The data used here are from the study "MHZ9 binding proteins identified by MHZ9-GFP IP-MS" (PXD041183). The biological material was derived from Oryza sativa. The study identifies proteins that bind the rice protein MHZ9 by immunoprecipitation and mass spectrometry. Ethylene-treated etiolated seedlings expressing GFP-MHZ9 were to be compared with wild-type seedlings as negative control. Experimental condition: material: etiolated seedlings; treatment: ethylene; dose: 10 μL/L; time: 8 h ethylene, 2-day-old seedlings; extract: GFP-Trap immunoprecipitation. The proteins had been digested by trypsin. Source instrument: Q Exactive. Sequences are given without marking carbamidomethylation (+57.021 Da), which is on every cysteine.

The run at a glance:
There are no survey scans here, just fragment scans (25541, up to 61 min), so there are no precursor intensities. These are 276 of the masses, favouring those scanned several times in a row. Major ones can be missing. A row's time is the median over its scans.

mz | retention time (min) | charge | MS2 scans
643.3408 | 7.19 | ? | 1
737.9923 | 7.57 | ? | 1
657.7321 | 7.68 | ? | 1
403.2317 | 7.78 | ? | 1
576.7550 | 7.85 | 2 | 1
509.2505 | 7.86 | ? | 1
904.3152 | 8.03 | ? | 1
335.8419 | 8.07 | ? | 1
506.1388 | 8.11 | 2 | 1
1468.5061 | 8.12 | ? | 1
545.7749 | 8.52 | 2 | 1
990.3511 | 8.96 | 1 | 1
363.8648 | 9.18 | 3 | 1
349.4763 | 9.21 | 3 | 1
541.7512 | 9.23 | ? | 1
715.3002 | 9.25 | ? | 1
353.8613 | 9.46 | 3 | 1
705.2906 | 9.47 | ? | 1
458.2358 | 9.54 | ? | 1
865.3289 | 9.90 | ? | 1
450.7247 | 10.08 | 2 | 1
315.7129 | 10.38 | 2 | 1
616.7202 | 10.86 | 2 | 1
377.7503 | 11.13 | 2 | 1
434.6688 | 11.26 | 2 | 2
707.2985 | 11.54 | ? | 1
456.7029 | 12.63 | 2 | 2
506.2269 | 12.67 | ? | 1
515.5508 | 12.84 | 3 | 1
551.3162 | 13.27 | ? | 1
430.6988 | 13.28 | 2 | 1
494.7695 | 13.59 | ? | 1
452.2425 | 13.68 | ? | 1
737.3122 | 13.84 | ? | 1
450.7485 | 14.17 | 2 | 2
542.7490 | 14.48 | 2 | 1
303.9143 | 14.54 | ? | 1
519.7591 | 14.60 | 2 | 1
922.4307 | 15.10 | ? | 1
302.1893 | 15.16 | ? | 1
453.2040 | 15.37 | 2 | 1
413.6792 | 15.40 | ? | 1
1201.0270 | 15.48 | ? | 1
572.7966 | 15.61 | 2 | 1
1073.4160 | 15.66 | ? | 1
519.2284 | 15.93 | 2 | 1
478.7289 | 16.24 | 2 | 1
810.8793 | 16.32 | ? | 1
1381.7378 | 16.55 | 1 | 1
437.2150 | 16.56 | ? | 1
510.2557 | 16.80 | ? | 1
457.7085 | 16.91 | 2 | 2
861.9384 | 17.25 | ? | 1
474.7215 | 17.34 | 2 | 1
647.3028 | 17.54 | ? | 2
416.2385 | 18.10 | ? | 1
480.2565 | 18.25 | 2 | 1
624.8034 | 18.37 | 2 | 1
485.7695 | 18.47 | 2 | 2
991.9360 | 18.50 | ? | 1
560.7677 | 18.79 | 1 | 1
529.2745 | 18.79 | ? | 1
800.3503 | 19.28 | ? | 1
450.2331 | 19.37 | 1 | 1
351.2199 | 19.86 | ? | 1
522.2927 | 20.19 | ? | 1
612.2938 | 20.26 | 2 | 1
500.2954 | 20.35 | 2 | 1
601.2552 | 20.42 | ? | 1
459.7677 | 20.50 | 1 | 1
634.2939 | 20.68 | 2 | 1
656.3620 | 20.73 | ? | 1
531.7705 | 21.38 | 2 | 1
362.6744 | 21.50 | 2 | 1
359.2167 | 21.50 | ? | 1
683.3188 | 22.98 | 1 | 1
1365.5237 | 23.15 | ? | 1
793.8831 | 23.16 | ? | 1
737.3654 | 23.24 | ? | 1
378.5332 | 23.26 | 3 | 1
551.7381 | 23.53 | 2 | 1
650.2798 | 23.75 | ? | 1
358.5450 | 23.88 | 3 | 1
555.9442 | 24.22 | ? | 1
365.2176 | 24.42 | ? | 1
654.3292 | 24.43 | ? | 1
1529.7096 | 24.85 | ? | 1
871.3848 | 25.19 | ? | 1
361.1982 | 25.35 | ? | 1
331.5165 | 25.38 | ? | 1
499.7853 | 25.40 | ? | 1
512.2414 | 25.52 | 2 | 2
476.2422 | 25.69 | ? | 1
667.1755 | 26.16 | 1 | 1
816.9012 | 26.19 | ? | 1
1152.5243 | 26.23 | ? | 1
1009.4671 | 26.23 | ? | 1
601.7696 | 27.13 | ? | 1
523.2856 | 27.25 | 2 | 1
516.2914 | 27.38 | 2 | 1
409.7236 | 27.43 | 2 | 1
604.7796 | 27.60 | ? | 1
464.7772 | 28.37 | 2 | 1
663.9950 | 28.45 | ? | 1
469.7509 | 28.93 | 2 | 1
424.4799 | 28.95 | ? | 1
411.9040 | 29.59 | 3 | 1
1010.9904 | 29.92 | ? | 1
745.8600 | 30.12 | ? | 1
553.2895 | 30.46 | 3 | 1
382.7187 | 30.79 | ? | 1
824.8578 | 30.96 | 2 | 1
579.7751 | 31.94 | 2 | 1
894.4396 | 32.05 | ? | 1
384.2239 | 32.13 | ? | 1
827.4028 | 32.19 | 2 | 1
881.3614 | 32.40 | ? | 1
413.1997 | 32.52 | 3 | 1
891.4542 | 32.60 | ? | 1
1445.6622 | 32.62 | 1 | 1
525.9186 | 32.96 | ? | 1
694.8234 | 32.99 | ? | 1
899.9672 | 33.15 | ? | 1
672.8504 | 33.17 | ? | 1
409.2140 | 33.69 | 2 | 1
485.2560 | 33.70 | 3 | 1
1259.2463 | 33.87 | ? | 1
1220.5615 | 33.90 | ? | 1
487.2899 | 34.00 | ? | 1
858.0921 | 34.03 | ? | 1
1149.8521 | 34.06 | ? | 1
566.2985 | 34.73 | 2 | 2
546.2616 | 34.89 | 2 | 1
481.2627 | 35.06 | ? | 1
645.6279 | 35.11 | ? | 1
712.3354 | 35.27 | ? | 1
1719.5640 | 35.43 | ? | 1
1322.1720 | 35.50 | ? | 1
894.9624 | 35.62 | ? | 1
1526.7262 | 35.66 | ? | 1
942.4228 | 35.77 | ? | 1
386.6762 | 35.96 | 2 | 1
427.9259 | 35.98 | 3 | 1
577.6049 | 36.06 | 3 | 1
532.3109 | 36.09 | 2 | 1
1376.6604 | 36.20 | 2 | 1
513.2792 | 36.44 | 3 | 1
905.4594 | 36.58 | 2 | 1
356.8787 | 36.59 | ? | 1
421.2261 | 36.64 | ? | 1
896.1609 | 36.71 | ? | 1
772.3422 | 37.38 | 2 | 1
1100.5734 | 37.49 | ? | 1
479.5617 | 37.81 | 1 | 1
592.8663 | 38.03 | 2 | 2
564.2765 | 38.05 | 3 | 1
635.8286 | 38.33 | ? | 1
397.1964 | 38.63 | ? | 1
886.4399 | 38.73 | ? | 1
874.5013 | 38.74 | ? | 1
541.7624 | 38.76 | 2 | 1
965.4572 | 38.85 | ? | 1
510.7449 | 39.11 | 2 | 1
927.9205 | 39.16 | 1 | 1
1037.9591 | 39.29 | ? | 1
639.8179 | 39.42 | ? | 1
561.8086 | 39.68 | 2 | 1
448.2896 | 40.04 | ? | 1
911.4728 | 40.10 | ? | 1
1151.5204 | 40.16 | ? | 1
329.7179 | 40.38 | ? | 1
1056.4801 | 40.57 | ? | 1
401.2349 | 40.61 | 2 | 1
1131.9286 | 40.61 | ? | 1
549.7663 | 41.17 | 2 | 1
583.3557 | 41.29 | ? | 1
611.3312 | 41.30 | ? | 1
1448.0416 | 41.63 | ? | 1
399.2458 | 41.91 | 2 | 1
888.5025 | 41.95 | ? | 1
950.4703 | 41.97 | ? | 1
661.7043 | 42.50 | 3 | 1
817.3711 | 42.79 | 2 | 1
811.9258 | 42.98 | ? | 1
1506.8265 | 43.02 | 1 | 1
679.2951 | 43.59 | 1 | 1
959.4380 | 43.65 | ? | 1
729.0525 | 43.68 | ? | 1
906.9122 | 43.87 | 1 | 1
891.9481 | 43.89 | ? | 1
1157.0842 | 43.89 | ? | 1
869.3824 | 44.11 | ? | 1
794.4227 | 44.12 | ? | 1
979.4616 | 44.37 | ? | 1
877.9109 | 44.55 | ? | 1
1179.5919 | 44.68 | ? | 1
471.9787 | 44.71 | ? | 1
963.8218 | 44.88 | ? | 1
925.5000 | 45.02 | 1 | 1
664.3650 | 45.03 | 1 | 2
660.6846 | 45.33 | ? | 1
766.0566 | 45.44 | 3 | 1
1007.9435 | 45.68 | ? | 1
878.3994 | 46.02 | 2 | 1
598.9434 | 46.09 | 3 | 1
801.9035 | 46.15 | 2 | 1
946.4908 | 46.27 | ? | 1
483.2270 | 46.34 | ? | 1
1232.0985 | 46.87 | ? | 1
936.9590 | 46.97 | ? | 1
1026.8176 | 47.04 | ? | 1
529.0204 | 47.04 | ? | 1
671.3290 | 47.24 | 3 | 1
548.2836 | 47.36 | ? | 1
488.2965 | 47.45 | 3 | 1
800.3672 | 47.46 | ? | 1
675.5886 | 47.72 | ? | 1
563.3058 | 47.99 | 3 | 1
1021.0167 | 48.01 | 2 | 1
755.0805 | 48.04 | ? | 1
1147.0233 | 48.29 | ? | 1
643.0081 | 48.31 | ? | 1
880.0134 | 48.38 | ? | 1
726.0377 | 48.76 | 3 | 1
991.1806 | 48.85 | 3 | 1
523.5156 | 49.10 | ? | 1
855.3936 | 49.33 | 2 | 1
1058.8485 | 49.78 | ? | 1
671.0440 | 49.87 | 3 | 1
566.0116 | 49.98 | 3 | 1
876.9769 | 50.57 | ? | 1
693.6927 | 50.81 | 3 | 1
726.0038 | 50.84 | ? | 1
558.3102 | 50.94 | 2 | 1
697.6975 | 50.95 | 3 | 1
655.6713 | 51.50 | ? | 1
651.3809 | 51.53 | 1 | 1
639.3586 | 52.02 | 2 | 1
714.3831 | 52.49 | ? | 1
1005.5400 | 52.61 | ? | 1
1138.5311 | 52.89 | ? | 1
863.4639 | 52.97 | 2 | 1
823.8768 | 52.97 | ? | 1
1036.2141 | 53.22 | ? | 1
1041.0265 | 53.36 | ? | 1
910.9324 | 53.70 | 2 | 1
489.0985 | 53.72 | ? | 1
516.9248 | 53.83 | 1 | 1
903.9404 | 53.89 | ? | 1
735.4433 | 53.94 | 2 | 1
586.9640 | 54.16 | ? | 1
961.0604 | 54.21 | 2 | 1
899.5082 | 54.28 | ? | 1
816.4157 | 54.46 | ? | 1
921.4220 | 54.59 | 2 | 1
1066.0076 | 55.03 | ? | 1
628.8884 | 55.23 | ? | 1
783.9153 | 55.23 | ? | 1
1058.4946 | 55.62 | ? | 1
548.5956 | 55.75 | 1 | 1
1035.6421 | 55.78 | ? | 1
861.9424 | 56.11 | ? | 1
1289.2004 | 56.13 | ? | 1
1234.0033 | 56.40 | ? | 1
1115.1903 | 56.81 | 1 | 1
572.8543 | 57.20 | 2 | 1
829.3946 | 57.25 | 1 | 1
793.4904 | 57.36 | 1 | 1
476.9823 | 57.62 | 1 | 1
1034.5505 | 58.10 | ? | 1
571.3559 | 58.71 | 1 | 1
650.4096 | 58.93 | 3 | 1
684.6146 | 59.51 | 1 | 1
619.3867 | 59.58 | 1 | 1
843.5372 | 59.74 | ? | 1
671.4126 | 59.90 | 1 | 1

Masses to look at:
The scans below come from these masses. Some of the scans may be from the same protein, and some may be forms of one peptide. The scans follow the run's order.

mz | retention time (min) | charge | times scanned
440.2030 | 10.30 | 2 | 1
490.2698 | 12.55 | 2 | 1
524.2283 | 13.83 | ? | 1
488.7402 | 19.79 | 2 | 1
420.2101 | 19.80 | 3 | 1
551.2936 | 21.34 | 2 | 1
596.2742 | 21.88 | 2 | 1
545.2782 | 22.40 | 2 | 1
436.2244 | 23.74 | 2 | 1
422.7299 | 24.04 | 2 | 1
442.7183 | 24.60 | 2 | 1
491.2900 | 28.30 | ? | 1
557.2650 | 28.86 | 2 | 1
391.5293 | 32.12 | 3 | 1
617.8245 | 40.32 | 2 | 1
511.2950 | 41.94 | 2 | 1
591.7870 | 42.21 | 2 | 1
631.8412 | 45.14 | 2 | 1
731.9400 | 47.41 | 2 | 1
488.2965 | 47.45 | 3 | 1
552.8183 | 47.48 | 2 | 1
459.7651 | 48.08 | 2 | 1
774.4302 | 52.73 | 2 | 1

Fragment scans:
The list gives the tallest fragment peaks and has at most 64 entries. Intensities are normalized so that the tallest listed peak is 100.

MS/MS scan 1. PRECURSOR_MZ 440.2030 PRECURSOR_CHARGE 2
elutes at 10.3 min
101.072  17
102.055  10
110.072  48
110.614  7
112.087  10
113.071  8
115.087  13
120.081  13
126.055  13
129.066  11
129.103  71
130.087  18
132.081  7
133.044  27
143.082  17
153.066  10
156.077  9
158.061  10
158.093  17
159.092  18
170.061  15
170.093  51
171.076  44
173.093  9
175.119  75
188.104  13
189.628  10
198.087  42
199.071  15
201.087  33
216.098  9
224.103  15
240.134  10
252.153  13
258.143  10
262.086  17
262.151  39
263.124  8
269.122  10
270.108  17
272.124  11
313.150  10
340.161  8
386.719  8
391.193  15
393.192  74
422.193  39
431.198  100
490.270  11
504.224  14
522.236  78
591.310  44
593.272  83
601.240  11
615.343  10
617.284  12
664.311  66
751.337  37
Fragment ions:
  101.072 a1
  102.055 immonium E
  112.087 immonium R-NH3
  115.087 internal AA-CO
  143.082 internal AA
  158.093 y1-NH3
  173.093 internal AE-CO
  175.119 y1
  188.104 a2
  198.087 b2-H2O
  199.071 b2-NH3
  201.087 internal AE
  216.098 b2
  262.151 y2
  269.122 b3-H2O
  270.108 b3-NH3
  272.124 internal AAE
  340.161 b4-H2O
  393.192 y3
  431.198 precursor-H2O++
  504.224 y4-H2O
  522.236 y4
  593.272 y5
  664.311 y6
  751.337 y7
Potential peptides:
  QSAAEMSR (99%)
Source protein: OSJNBb0004G23.9 protein (OSJNBb0004G23.9, Q7X6D7)

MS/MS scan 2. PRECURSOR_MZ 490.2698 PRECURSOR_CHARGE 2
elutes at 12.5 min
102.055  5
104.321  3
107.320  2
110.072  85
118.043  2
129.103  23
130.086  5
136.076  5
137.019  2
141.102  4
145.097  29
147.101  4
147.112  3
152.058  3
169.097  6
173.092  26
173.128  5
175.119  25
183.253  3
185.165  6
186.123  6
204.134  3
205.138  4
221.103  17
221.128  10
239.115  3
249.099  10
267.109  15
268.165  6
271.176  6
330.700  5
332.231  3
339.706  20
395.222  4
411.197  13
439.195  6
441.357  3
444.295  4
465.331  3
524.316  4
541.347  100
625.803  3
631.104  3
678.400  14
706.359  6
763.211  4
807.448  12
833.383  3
Fragment ions:
  102.055 immonium E
  110.072 immonium H
  141.102 internal PA-CO
  145.097 a2
  169.097 internal PA
  173.092 b2
  175.119 y1
  239.115 internal EH-CO
  249.099 internal EH-H2O
  267.109 internal EH
  268.165 internal PAV
  271.176 y5++
  339.706 y6++
  395.222 y7-H2O++
  411.197 a4
  439.195 b4
  444.295 y4
  524.316 y5-NH3
  541.347 y5
  678.400 y6
  706.359 b7
  807.448 y7
Potential peptides:
  TAEHPAVVR (99%)
Source protein: mitogen-activated protein kinase kinase (Os02g0787300, Q0DWY3)

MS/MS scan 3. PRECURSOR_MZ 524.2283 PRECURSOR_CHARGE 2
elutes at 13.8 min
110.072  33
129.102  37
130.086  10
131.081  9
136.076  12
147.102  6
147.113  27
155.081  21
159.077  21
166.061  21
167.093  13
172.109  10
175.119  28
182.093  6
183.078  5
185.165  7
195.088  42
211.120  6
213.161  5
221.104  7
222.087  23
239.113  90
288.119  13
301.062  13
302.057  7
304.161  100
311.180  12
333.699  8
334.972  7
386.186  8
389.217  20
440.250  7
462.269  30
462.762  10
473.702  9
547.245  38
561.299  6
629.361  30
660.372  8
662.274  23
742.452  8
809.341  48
Fragment ions:
  110.072 immonium H
  175.119 y1
  211.120 a2
  221.104 b2-H2O
  239.113 b2
  304.161 y2
  386.186 b3
  473.702 y8++
  547.245 y5
  662.274 y6
  809.341 y7
Potential peptides:
  THFDAGDER (99%)
Source protein: Photosystem I reaction center subunit V, chloroplastic (Os09g0481200, A0A0P0XNM8)

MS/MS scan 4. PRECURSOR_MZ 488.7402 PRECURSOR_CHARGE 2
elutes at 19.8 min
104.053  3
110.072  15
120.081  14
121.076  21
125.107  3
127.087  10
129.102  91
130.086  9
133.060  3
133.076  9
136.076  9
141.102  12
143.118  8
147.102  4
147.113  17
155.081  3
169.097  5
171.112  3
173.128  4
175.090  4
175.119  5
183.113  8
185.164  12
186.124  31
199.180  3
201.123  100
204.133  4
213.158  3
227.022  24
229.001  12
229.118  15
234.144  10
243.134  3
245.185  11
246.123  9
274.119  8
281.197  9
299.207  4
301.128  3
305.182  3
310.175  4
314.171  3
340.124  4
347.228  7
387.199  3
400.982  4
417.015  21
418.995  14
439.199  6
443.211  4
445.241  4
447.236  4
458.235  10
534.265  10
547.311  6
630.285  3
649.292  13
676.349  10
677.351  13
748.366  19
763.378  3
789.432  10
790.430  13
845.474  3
Fragment ions:
  110.072 immonium H
  129.102 y1-H2O
  130.086 y1-NH3
  136.076 immonium Y
  147.113 y1
  201.123 a2
  229.118 b2
  310.175 y2
  340.124 internal DSH
  443.211 b4
  447.236 y3
  534.265 y4
  649.292 y5
  748.366 y6
Potential peptides:
  DIVDSHYK (99%)
Source protein: Glutamine synthetase cytosolic isozyme 1-1 (GLN1-1, P14656)

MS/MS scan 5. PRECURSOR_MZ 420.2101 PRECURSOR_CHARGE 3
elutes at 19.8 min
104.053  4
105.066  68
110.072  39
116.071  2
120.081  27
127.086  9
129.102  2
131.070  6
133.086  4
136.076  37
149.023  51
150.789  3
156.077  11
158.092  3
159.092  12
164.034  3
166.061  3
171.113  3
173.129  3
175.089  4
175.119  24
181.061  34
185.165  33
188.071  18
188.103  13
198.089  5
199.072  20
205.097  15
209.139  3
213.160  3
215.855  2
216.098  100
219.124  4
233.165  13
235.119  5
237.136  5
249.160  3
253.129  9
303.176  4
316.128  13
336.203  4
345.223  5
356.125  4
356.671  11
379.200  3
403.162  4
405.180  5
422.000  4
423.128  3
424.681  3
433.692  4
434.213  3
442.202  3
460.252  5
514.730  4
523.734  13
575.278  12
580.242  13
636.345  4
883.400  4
Fragment ions:
  110.072 immonium H
  136.076 immonium Y
  158.092 y1-NH3
  175.119 y1
  185.165 a2
  213.160 b2
  345.223 y3
  356.671 y6++
  405.180 y7-NH3++
  433.692 y8-NH3++
  442.202 y8++
  460.252 y4
  514.730 y9-H2O++
  523.734 y9++
  575.278 y5
  883.400 y8
Potential peptides:
  VLYGNHDDAVR (99%)
Source protein: mitogen-activated protein kinase kinase (Os02g0787300, Q0DWY3)

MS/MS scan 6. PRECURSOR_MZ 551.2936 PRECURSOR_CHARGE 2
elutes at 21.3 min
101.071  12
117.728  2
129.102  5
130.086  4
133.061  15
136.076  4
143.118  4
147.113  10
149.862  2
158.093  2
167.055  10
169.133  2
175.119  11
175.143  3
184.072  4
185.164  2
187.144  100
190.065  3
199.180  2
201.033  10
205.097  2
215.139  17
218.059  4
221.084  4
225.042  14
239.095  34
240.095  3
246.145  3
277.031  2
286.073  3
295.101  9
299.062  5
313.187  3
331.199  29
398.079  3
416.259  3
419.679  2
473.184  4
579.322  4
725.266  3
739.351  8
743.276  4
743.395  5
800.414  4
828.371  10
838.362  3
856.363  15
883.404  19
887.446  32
Fragment ions:
  129.102 y1-H2O
  130.086 y1-NH3
  147.113 y1
  187.144 a2
  215.139 b2
  313.187 y3-H2O
  331.199 y3
  743.395 y7
  800.414 y8
  887.446 y9
Potential peptides:
  TLSGPVTDPSK (99%)
Source protein: Glutamine synthetase cytosolic isozyme 1-1 (GLN1-1, P14656)

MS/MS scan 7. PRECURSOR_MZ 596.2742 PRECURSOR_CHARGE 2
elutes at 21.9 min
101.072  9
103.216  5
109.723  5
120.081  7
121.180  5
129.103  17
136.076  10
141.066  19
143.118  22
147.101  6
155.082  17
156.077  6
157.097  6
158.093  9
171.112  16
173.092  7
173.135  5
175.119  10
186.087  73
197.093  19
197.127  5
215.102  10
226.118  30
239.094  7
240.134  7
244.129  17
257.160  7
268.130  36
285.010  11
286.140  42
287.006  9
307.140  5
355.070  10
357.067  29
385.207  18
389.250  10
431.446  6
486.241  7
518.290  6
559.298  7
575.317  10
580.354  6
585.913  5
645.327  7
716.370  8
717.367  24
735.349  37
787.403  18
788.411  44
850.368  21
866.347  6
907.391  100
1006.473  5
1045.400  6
Fragment ions:
  158.093 a3
  175.119 y1
  186.087 b3
  389.250 y3
  575.317 y5
  735.349 y6
  850.368 y7
  907.391 y8
  1006.473 y9
Potential peptides:
  GGAVGDCADTLR (99%)
Source protein: OSJNBb0004G23.9 protein (OSJNBb0004G23.9, Q7X6D7)

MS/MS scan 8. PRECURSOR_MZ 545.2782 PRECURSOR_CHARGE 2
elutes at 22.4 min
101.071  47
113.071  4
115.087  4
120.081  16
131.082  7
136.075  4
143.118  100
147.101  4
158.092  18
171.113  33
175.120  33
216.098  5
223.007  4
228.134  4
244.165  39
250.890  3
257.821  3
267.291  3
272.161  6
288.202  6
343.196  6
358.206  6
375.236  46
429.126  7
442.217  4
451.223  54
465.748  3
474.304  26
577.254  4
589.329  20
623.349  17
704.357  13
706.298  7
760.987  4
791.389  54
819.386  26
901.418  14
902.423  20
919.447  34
Fragment ions:
  101.071 immonium Q
  143.118 a2
  158.092 y1-NH3
  171.113 b2
  175.120 y1
  216.098 internal QS
  228.134 internal VQ
  288.202 y2
  358.206 y3-NH3
  375.236 y3
  451.223 y8-H2O++
  474.304 y4
  589.329 y5
  704.357 y6
  791.389 y7
  902.423 y8-NH3
  919.447 y8
Potential peptides:
  AVQSDDVSLR (99%)
Source protein: Probable cinnamyl alcohol dehydrogenase 1 (CAD1, Q8H859)

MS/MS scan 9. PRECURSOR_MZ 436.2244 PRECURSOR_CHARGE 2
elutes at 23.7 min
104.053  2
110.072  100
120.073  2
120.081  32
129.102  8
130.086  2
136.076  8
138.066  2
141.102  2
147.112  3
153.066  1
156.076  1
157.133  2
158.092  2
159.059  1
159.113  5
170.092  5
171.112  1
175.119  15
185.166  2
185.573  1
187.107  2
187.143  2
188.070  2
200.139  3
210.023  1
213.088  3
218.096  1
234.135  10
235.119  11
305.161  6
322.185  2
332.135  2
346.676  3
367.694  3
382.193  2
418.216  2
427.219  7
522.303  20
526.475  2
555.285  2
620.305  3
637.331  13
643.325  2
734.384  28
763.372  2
Fragment ions:
  110.072 immonium H
  120.081 immonium F
  158.092 y1-NH3
  175.119 y1
  213.088 internal PD
  235.119 b2
  305.161 y2-NH3
  322.185 y2
  332.135 b3-H2O
  367.694 y6++
  427.219 precursor-H2O++
  522.303 y4
  620.305 y5-NH3
  637.331 y5
  734.384 y6
Potential peptides:
  HPDSIFR (99%)
Source protein: methionine S-methyltransferase (Os05g0105000, Q65XI9)

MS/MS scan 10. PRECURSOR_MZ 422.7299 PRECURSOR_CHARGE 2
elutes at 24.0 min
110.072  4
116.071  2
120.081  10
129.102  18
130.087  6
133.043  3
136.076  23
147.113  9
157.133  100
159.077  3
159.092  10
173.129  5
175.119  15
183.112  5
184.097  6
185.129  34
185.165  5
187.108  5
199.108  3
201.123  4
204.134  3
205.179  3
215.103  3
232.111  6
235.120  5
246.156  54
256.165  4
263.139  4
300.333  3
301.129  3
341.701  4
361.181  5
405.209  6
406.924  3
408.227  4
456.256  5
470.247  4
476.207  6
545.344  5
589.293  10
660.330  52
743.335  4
Fragment ions:
  157.133 a2
  175.119 y1
  185.129 b2
  246.156 y2
  256.165 b3
  361.181 y3
  476.207 y4
  589.293 y5
  660.330 y6
Potential peptides:
  AIALDDAR (99%)
Source protein: Os01g0937100 protein (Os01g0937100, Q8S1V0)

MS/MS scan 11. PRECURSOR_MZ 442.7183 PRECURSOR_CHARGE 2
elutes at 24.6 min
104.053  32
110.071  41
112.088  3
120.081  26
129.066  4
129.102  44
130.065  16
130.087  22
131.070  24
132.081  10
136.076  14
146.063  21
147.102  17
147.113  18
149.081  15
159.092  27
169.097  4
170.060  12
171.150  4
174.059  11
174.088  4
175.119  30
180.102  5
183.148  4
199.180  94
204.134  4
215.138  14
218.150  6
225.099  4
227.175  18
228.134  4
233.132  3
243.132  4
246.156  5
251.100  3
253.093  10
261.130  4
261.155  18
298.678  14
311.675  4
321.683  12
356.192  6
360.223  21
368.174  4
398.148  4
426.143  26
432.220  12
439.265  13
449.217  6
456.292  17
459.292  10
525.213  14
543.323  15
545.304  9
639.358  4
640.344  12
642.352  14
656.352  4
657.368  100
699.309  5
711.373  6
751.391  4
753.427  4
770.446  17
Fragment ions:
  104.053 immonium M
  110.071 immonium H
  129.102 y1-H2O
  130.087 y1-NH3
  146.063 a1
  147.113 y1
  174.059 b1
  204.134 y2
  261.155 y3
  298.678 y6++
  356.192 y7++
  360.223 y4
  398.148 a3
  426.143 b3
  459.292 y5
  525.213 b4
  711.373 y7
Potential peptides:
  (ac)-MDHVVGGK (99%)
Source protein: non-specific serine/threonine protein kinase (Os02g0810400, Q0DWK4)

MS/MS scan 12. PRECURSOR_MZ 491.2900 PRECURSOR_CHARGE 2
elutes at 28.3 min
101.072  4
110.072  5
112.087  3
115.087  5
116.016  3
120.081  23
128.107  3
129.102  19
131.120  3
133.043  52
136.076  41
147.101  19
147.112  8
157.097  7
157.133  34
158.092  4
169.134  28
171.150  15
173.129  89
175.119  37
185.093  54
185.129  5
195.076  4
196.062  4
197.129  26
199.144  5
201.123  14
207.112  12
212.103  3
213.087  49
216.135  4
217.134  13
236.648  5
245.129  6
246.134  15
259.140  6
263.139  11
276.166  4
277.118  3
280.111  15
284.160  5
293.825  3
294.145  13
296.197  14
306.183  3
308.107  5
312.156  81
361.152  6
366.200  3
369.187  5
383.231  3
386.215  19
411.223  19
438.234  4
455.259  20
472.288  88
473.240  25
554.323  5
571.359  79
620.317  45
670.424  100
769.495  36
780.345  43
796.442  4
Fragment ions:
  112.087 immonium R-NH3
  158.092 y1-NH3
  169.134 internal PV-CO
  171.150 internal VV-CO
  173.129 internal VT-CO
  175.119 y1
  185.093 a2
  195.076 b2-H2O
  197.129 internal PV
  199.144 internal VV
  201.123 internal VT
  213.087 b2
  236.648 y4++
  259.140 y2-NH3
  276.166 y2
  284.160 a3
  294.145 b3-H2O
  296.197 internal PVV
  312.156 b3
  383.231 a4
  411.223 b4
  455.259 y4-NH3
  472.288 y4
  571.359 y5
  670.424 y6
  769.495 y7
Potential peptides:
  DPVVVPVTR (99%)
Source protein: Os01g0937100 protein (Os01g0937100, Q8S1V0)

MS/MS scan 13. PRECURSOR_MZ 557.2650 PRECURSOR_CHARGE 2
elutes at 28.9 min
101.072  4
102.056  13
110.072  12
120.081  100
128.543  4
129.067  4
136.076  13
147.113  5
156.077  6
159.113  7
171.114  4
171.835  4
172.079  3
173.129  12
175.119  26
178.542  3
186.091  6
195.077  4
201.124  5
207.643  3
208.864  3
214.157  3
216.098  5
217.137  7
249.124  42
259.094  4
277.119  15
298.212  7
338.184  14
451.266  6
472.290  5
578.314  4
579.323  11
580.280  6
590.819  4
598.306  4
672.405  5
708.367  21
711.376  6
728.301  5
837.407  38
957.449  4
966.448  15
Fragment ions:
  101.072 immonium Q
  102.056 immonium E
  120.081 immonium F
  136.076 immonium Y
  175.119 y1
  249.124 a2
  259.094 internal EE
  277.119 b2
  338.184 y2
  451.266 y3
  579.323 y4
  708.367 y5
  837.407 y6
  966.448 y7
Potential peptides:
  FEEEQIYR (99%)
Source protein: Glucose-6-phosphate 1-dehydrogenase (LOC_Os03g20300, Q10M94)

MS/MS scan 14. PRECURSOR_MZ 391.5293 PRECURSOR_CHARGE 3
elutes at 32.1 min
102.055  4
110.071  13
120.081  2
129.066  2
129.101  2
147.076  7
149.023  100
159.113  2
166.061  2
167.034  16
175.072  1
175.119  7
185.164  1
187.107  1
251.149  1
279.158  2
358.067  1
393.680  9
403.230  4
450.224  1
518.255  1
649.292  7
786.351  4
Fragment ions:
  110.071 immonium H
  147.076 a2
  175.072 b2
  175.119 y1
  393.680 y6++
  403.230 y3
  450.224 y7++
  518.255 y4
  649.292 y5
  786.351 y6
Potential peptides:
  SSVIHMDLDR (99%)
Source protein: methionine S-methyltransferase (Os05g0105000, Q65XI9)

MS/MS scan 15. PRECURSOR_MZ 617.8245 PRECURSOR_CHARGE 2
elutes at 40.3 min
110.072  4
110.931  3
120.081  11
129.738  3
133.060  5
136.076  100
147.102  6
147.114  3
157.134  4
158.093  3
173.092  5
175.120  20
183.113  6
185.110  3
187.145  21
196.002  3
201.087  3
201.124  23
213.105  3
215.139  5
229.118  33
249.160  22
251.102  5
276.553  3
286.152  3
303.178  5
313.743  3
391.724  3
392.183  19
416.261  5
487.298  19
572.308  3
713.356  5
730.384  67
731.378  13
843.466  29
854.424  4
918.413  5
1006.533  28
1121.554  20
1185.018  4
Fragment ions:
  136.076 immonium Y
  158.093 y1-NH3
  173.092 internal EA-CO
  175.120 y1
  201.087 internal EA
  201.124 a2
  229.118 b2
  286.152 y2-NH3
  303.178 y2
  392.183 b3
  416.261 y3
  487.298 y4
  713.356 y6-NH3
  730.384 y6
  843.466 y7
  1006.533 y8
  1121.554 y9
Potential peptides:
  IDYINEALQR (99%)
Source protein: Probable cinnamyl alcohol dehydrogenase 1 (CAD1, Q8H859)

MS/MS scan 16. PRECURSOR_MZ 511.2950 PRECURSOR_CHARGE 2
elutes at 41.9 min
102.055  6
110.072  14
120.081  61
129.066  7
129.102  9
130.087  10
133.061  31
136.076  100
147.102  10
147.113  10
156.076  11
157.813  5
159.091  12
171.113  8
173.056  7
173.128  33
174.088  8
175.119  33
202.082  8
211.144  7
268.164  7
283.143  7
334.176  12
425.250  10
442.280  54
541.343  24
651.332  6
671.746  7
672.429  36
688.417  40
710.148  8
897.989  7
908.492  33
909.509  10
Fragment ions:
  120.081 immonium F
  136.076 immonium Y
  171.113 b2
  175.119 y1
  268.164 internal VPA
  334.176 b3
  425.250 y4-NH3
  442.280 y4
  541.343 y5
  688.417 y6
  908.492 y8
Potential peptides:
  IGYFVPAVR (99%)
Source protein: Os01g0937100 protein (Os01g0937100, Q8S1V0)

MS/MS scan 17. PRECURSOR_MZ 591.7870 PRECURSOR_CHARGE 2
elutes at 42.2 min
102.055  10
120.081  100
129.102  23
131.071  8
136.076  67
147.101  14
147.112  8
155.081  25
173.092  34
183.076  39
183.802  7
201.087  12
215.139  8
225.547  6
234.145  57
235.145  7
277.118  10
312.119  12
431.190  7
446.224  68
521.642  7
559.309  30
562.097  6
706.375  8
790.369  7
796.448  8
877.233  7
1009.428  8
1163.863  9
Fragment ions:
  102.055 a1
  120.081 immonium F
  129.102 y1-H2O
  147.112 y1
  173.092 a2
  183.076 b2-H2O
  201.087 b2
  234.145 y2
  277.118 internal EF
  312.119 b3-H2O
  446.224 y4
  559.309 y5
  706.375 y6
Potential peptides:
  EAEFFIPDSK (98%)
Source protein: methionine S-methyltransferase (Os05g0105000, Q65XI9)

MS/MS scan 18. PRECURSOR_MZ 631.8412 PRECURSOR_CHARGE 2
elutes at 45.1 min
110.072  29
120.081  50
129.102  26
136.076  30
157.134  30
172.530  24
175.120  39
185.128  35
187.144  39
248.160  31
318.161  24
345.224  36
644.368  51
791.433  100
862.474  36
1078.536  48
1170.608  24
Fragment ions:
  120.081 immonium F
  157.134 a2
  175.120 y1
  185.128 b2
  345.224 y3
  644.368 y6
  791.433 y7
  862.474 y8
  1078.536 y10
Potential peptides:
  IASEAFLADVAR (99%)
Source protein: mitogen-activated protein kinase kinase (Os02g0787300, Q0DWY3)

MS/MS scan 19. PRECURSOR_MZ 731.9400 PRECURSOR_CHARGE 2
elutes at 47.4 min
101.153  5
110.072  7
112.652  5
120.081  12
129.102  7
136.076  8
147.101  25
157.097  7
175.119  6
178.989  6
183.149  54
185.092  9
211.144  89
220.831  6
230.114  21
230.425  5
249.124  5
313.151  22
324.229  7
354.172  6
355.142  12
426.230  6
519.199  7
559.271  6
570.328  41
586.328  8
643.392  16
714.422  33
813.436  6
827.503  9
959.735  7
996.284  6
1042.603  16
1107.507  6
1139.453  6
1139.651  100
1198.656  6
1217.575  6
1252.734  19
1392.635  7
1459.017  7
Fragment ions:
  129.102 internal GV-CO
  157.097 internal GV
  175.119 y1
  183.149 a2
  185.092 internal PS
  211.144 b2
  313.151 internal PSGA
  324.229 b3
  570.328 y13++
  643.392 y7
  714.422 y8
  827.503 y9
  1042.603 y12
  1139.651 y13
  1252.734 y14
Potential peptides:
  LPLPSGALAAGGVALR (90%)
Source protein: Os01g0937100 protein (Os01g0937100, Q8S1V0)

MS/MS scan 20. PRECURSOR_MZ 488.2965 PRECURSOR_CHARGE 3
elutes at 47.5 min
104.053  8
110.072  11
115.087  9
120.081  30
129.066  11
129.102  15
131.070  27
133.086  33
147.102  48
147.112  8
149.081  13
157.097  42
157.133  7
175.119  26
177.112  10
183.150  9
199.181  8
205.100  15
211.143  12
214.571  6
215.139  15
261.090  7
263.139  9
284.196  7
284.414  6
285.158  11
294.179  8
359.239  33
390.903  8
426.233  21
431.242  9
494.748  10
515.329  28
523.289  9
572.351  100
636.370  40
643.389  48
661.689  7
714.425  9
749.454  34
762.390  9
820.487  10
Same neutral mass as scan 19, in a different charge state and at about the same time. Shared peaks include that scan's b2, y1, y7 and y8.
Fragment ions:
  129.066 internal GA
  129.102 internal GV-CO
  157.097 internal GV
  175.119 y1
  183.150 a2
  211.143 b2
  284.196 internal VAL
  285.158 internal AGGV
  359.239 y3
  426.233 internal PSGAL
  515.329 y5
  523.289 internal PLPSGA
  572.351 y6
  636.370 b7
  643.389 y7
  714.425 y8
  749.454 b8
  820.487 b9
Potential peptides:
  LPLPSGALAAGGVALR (99%)
Source protein: Os01g0937100 protein (Os01g0937100, Q8S1V0)

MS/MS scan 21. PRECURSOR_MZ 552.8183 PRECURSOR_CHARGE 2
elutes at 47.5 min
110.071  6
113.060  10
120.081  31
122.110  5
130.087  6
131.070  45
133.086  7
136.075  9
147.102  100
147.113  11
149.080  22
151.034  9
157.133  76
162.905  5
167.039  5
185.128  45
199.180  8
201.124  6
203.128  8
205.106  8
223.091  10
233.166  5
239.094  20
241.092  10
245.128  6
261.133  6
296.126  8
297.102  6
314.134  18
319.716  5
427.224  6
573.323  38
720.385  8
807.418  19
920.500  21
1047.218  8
Fragment ions:
  120.081 immonium F
  130.087 y1-NH3
  147.113 y1
  157.133 a2
  185.128 b2
  201.124 internal LS
  245.128 internal FP
  314.134 internal PSE
  573.323 y5
  720.385 y6
  807.418 y7
  920.500 y8
Potential peptides:
  ALLSFPSEIK (99%)
Source protein: Probable cinnamyl alcohol dehydrogenase 1 (CAD1, Q8H859)

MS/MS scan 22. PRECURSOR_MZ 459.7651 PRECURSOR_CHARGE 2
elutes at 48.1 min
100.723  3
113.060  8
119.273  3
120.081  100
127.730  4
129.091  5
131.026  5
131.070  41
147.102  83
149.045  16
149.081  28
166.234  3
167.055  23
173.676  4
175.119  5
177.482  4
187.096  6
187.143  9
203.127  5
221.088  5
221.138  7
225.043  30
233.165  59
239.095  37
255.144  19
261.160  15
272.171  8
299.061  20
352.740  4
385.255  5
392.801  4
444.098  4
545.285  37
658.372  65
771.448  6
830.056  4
Fragment ions:
  120.081 immonium F
  175.119 y1
  233.165 a2
  255.144 y2-NH3
  261.160 b2
  272.171 y2
  385.255 y3
  545.285 y4
  658.372 y5
  771.448 y6
Potential peptides:
  FLLCLPR (99%)
Source protein: Os01g0937100 protein (Os01g0937100, Q8S1V0)

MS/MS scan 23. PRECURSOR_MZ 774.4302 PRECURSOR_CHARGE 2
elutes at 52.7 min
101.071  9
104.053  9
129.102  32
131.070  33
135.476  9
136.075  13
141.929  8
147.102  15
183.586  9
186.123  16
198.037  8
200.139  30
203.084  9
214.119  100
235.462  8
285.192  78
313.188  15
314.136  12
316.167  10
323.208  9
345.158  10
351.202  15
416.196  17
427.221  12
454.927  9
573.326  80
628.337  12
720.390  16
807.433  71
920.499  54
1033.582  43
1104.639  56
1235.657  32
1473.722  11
Against scan 21, this peptide measures about 443.22 Da heavier. Shared peaks include scan 21's y5, y6, y7 and y8. Shifted by that mass: that scan's b2 to 628.337 (b7 here).
Fragment ions:
  104.053 immonium M
  129.102 a2
  186.123 a3
  203.084 internal MA
  214.119 b3
  285.192 a4
  313.188 b4
  314.136 internal PSE
  316.167 internal MAL
  345.158 internal GGVM
  427.221 internal PSEI
  573.326 y5
  628.337 b7
  720.390 y6
  807.433 y7
  920.499 y8
  1033.582 y9
  1104.639 y10
  1235.657 y11
Potential peptides:
  VGGVMALLSFPSEIK (99%)
Source protein: Probable cinnamyl alcohol dehydrogenase 1 (CAD1, Q8H859)

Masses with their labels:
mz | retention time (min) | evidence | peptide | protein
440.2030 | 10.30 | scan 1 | QSAAEMSR | OSJNBb0004G23.9 protein (Q7X6D7)
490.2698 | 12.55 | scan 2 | TAEHPAVVR | mitogen-activated protein kinase kinase (Q0DWY3)
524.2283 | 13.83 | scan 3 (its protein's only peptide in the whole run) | THFDAGDER | Photosystem I reaction center subunit V, chloroplastic (A0A0P0XNM8) (rests on one peptide)
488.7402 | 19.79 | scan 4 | DIVDSHYK | GLN1-1
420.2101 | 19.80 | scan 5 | VLYGNHDDAVR | mitogen-activated protein kinase kinase (Q0DWY3)
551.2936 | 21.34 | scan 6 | TLSGPVTDPSK | GLN1-1
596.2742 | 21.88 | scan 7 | GGAVGDCADTLR | OSJNBb0004G23.9 protein (Q7X6D7)
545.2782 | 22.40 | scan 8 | AVQSDDVSLR | CAD1
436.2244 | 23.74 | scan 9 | HPDSIFR | methionine S-methyltransferase (Q65XI9)
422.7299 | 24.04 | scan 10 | AIALDDAR | Os01g0937100 protein (Q8S1V0)
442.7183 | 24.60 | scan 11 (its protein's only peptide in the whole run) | (ac)-MDHVVGGK | non-specific serine/threonine protein kinase (Q0DWK4) (rests on one peptide)
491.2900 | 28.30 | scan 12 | DPVVVPVTR | Os01g0937100 protein (Q8S1V0)
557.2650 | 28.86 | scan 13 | FEEEQIYR | Glucose-6-phosphate 1-dehydrogenase (Q10M94)
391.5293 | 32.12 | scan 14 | SSVIHMDLDR | methionine S-methyltransferase (Q65XI9)
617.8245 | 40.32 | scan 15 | IDYINEALQR | CAD1
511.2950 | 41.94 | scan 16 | IGYFVPAVR | Os01g0937100 protein (Q8S1V0)
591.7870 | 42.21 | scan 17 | EAEFFIPDSK | methionine S-methyltransferase (Q65XI9)
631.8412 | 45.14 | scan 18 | IASEAFLADVAR | mitogen-activated protein kinase kinase (Q0DWY3)
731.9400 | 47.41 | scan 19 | LPLPSGALAAGGVALR | Os01g0937100 protein (Q8S1V0)
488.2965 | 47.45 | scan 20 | LPLPSGALAAGGVALR | Os01g0937100 protein (Q8S1V0)
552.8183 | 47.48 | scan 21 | ALLSFPSEIK | CAD1
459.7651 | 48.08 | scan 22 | FLLCLPR | Os01g0937100 protein (Q8S1V0)
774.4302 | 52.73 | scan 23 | VGGVMALLSFPSEIK | CAD1

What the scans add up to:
- Scans 1 and 7: 2 peptides of OSJNBb0004G23.9 protein (OSJNBb0004G23.9, Q7X6D7). These scans cover residues 113-124 and 132-139 of its 213 residues.
- Scans 2, 5 and 18: 3 peptides of mitogen-activated protein kinase kinase (Os02g0787300, Q0DWY3). These scans cover residues 158-168, 180-188 and 216-227 of its 404 residues.
- Scans 4 and 6: 2 peptides of Glutamine synthetase cytosolic isozyme 1-1 (GLN1-1, P14656). These scans cover residues 39-49 and 170-177 of its 356 residues.
- Scans 8, 15, 21 and 23: 4 peptides of Probable cinnamyl alcohol dehydrogenase 1 (CAD1, Q8H859). These scans cover residues 31-40, 267-281 and 326-335 of its 354 residues.
- Scans 9, 14 and 17: 3 peptides of methionine S-methyltransferase (Os05g0105000, Q65XI9). These scans cover residues 112-118, 681-690 and 692-701 of its 1084 residues.
- Scans 10, 12, 16, 19, 20 and 22: 5 peptides of Os01g0937100 protein (Os01g0937100, Q8S1V0). These scans cover residues 36-44, 199-205, 253-276 and 327-335 of its 419 residues.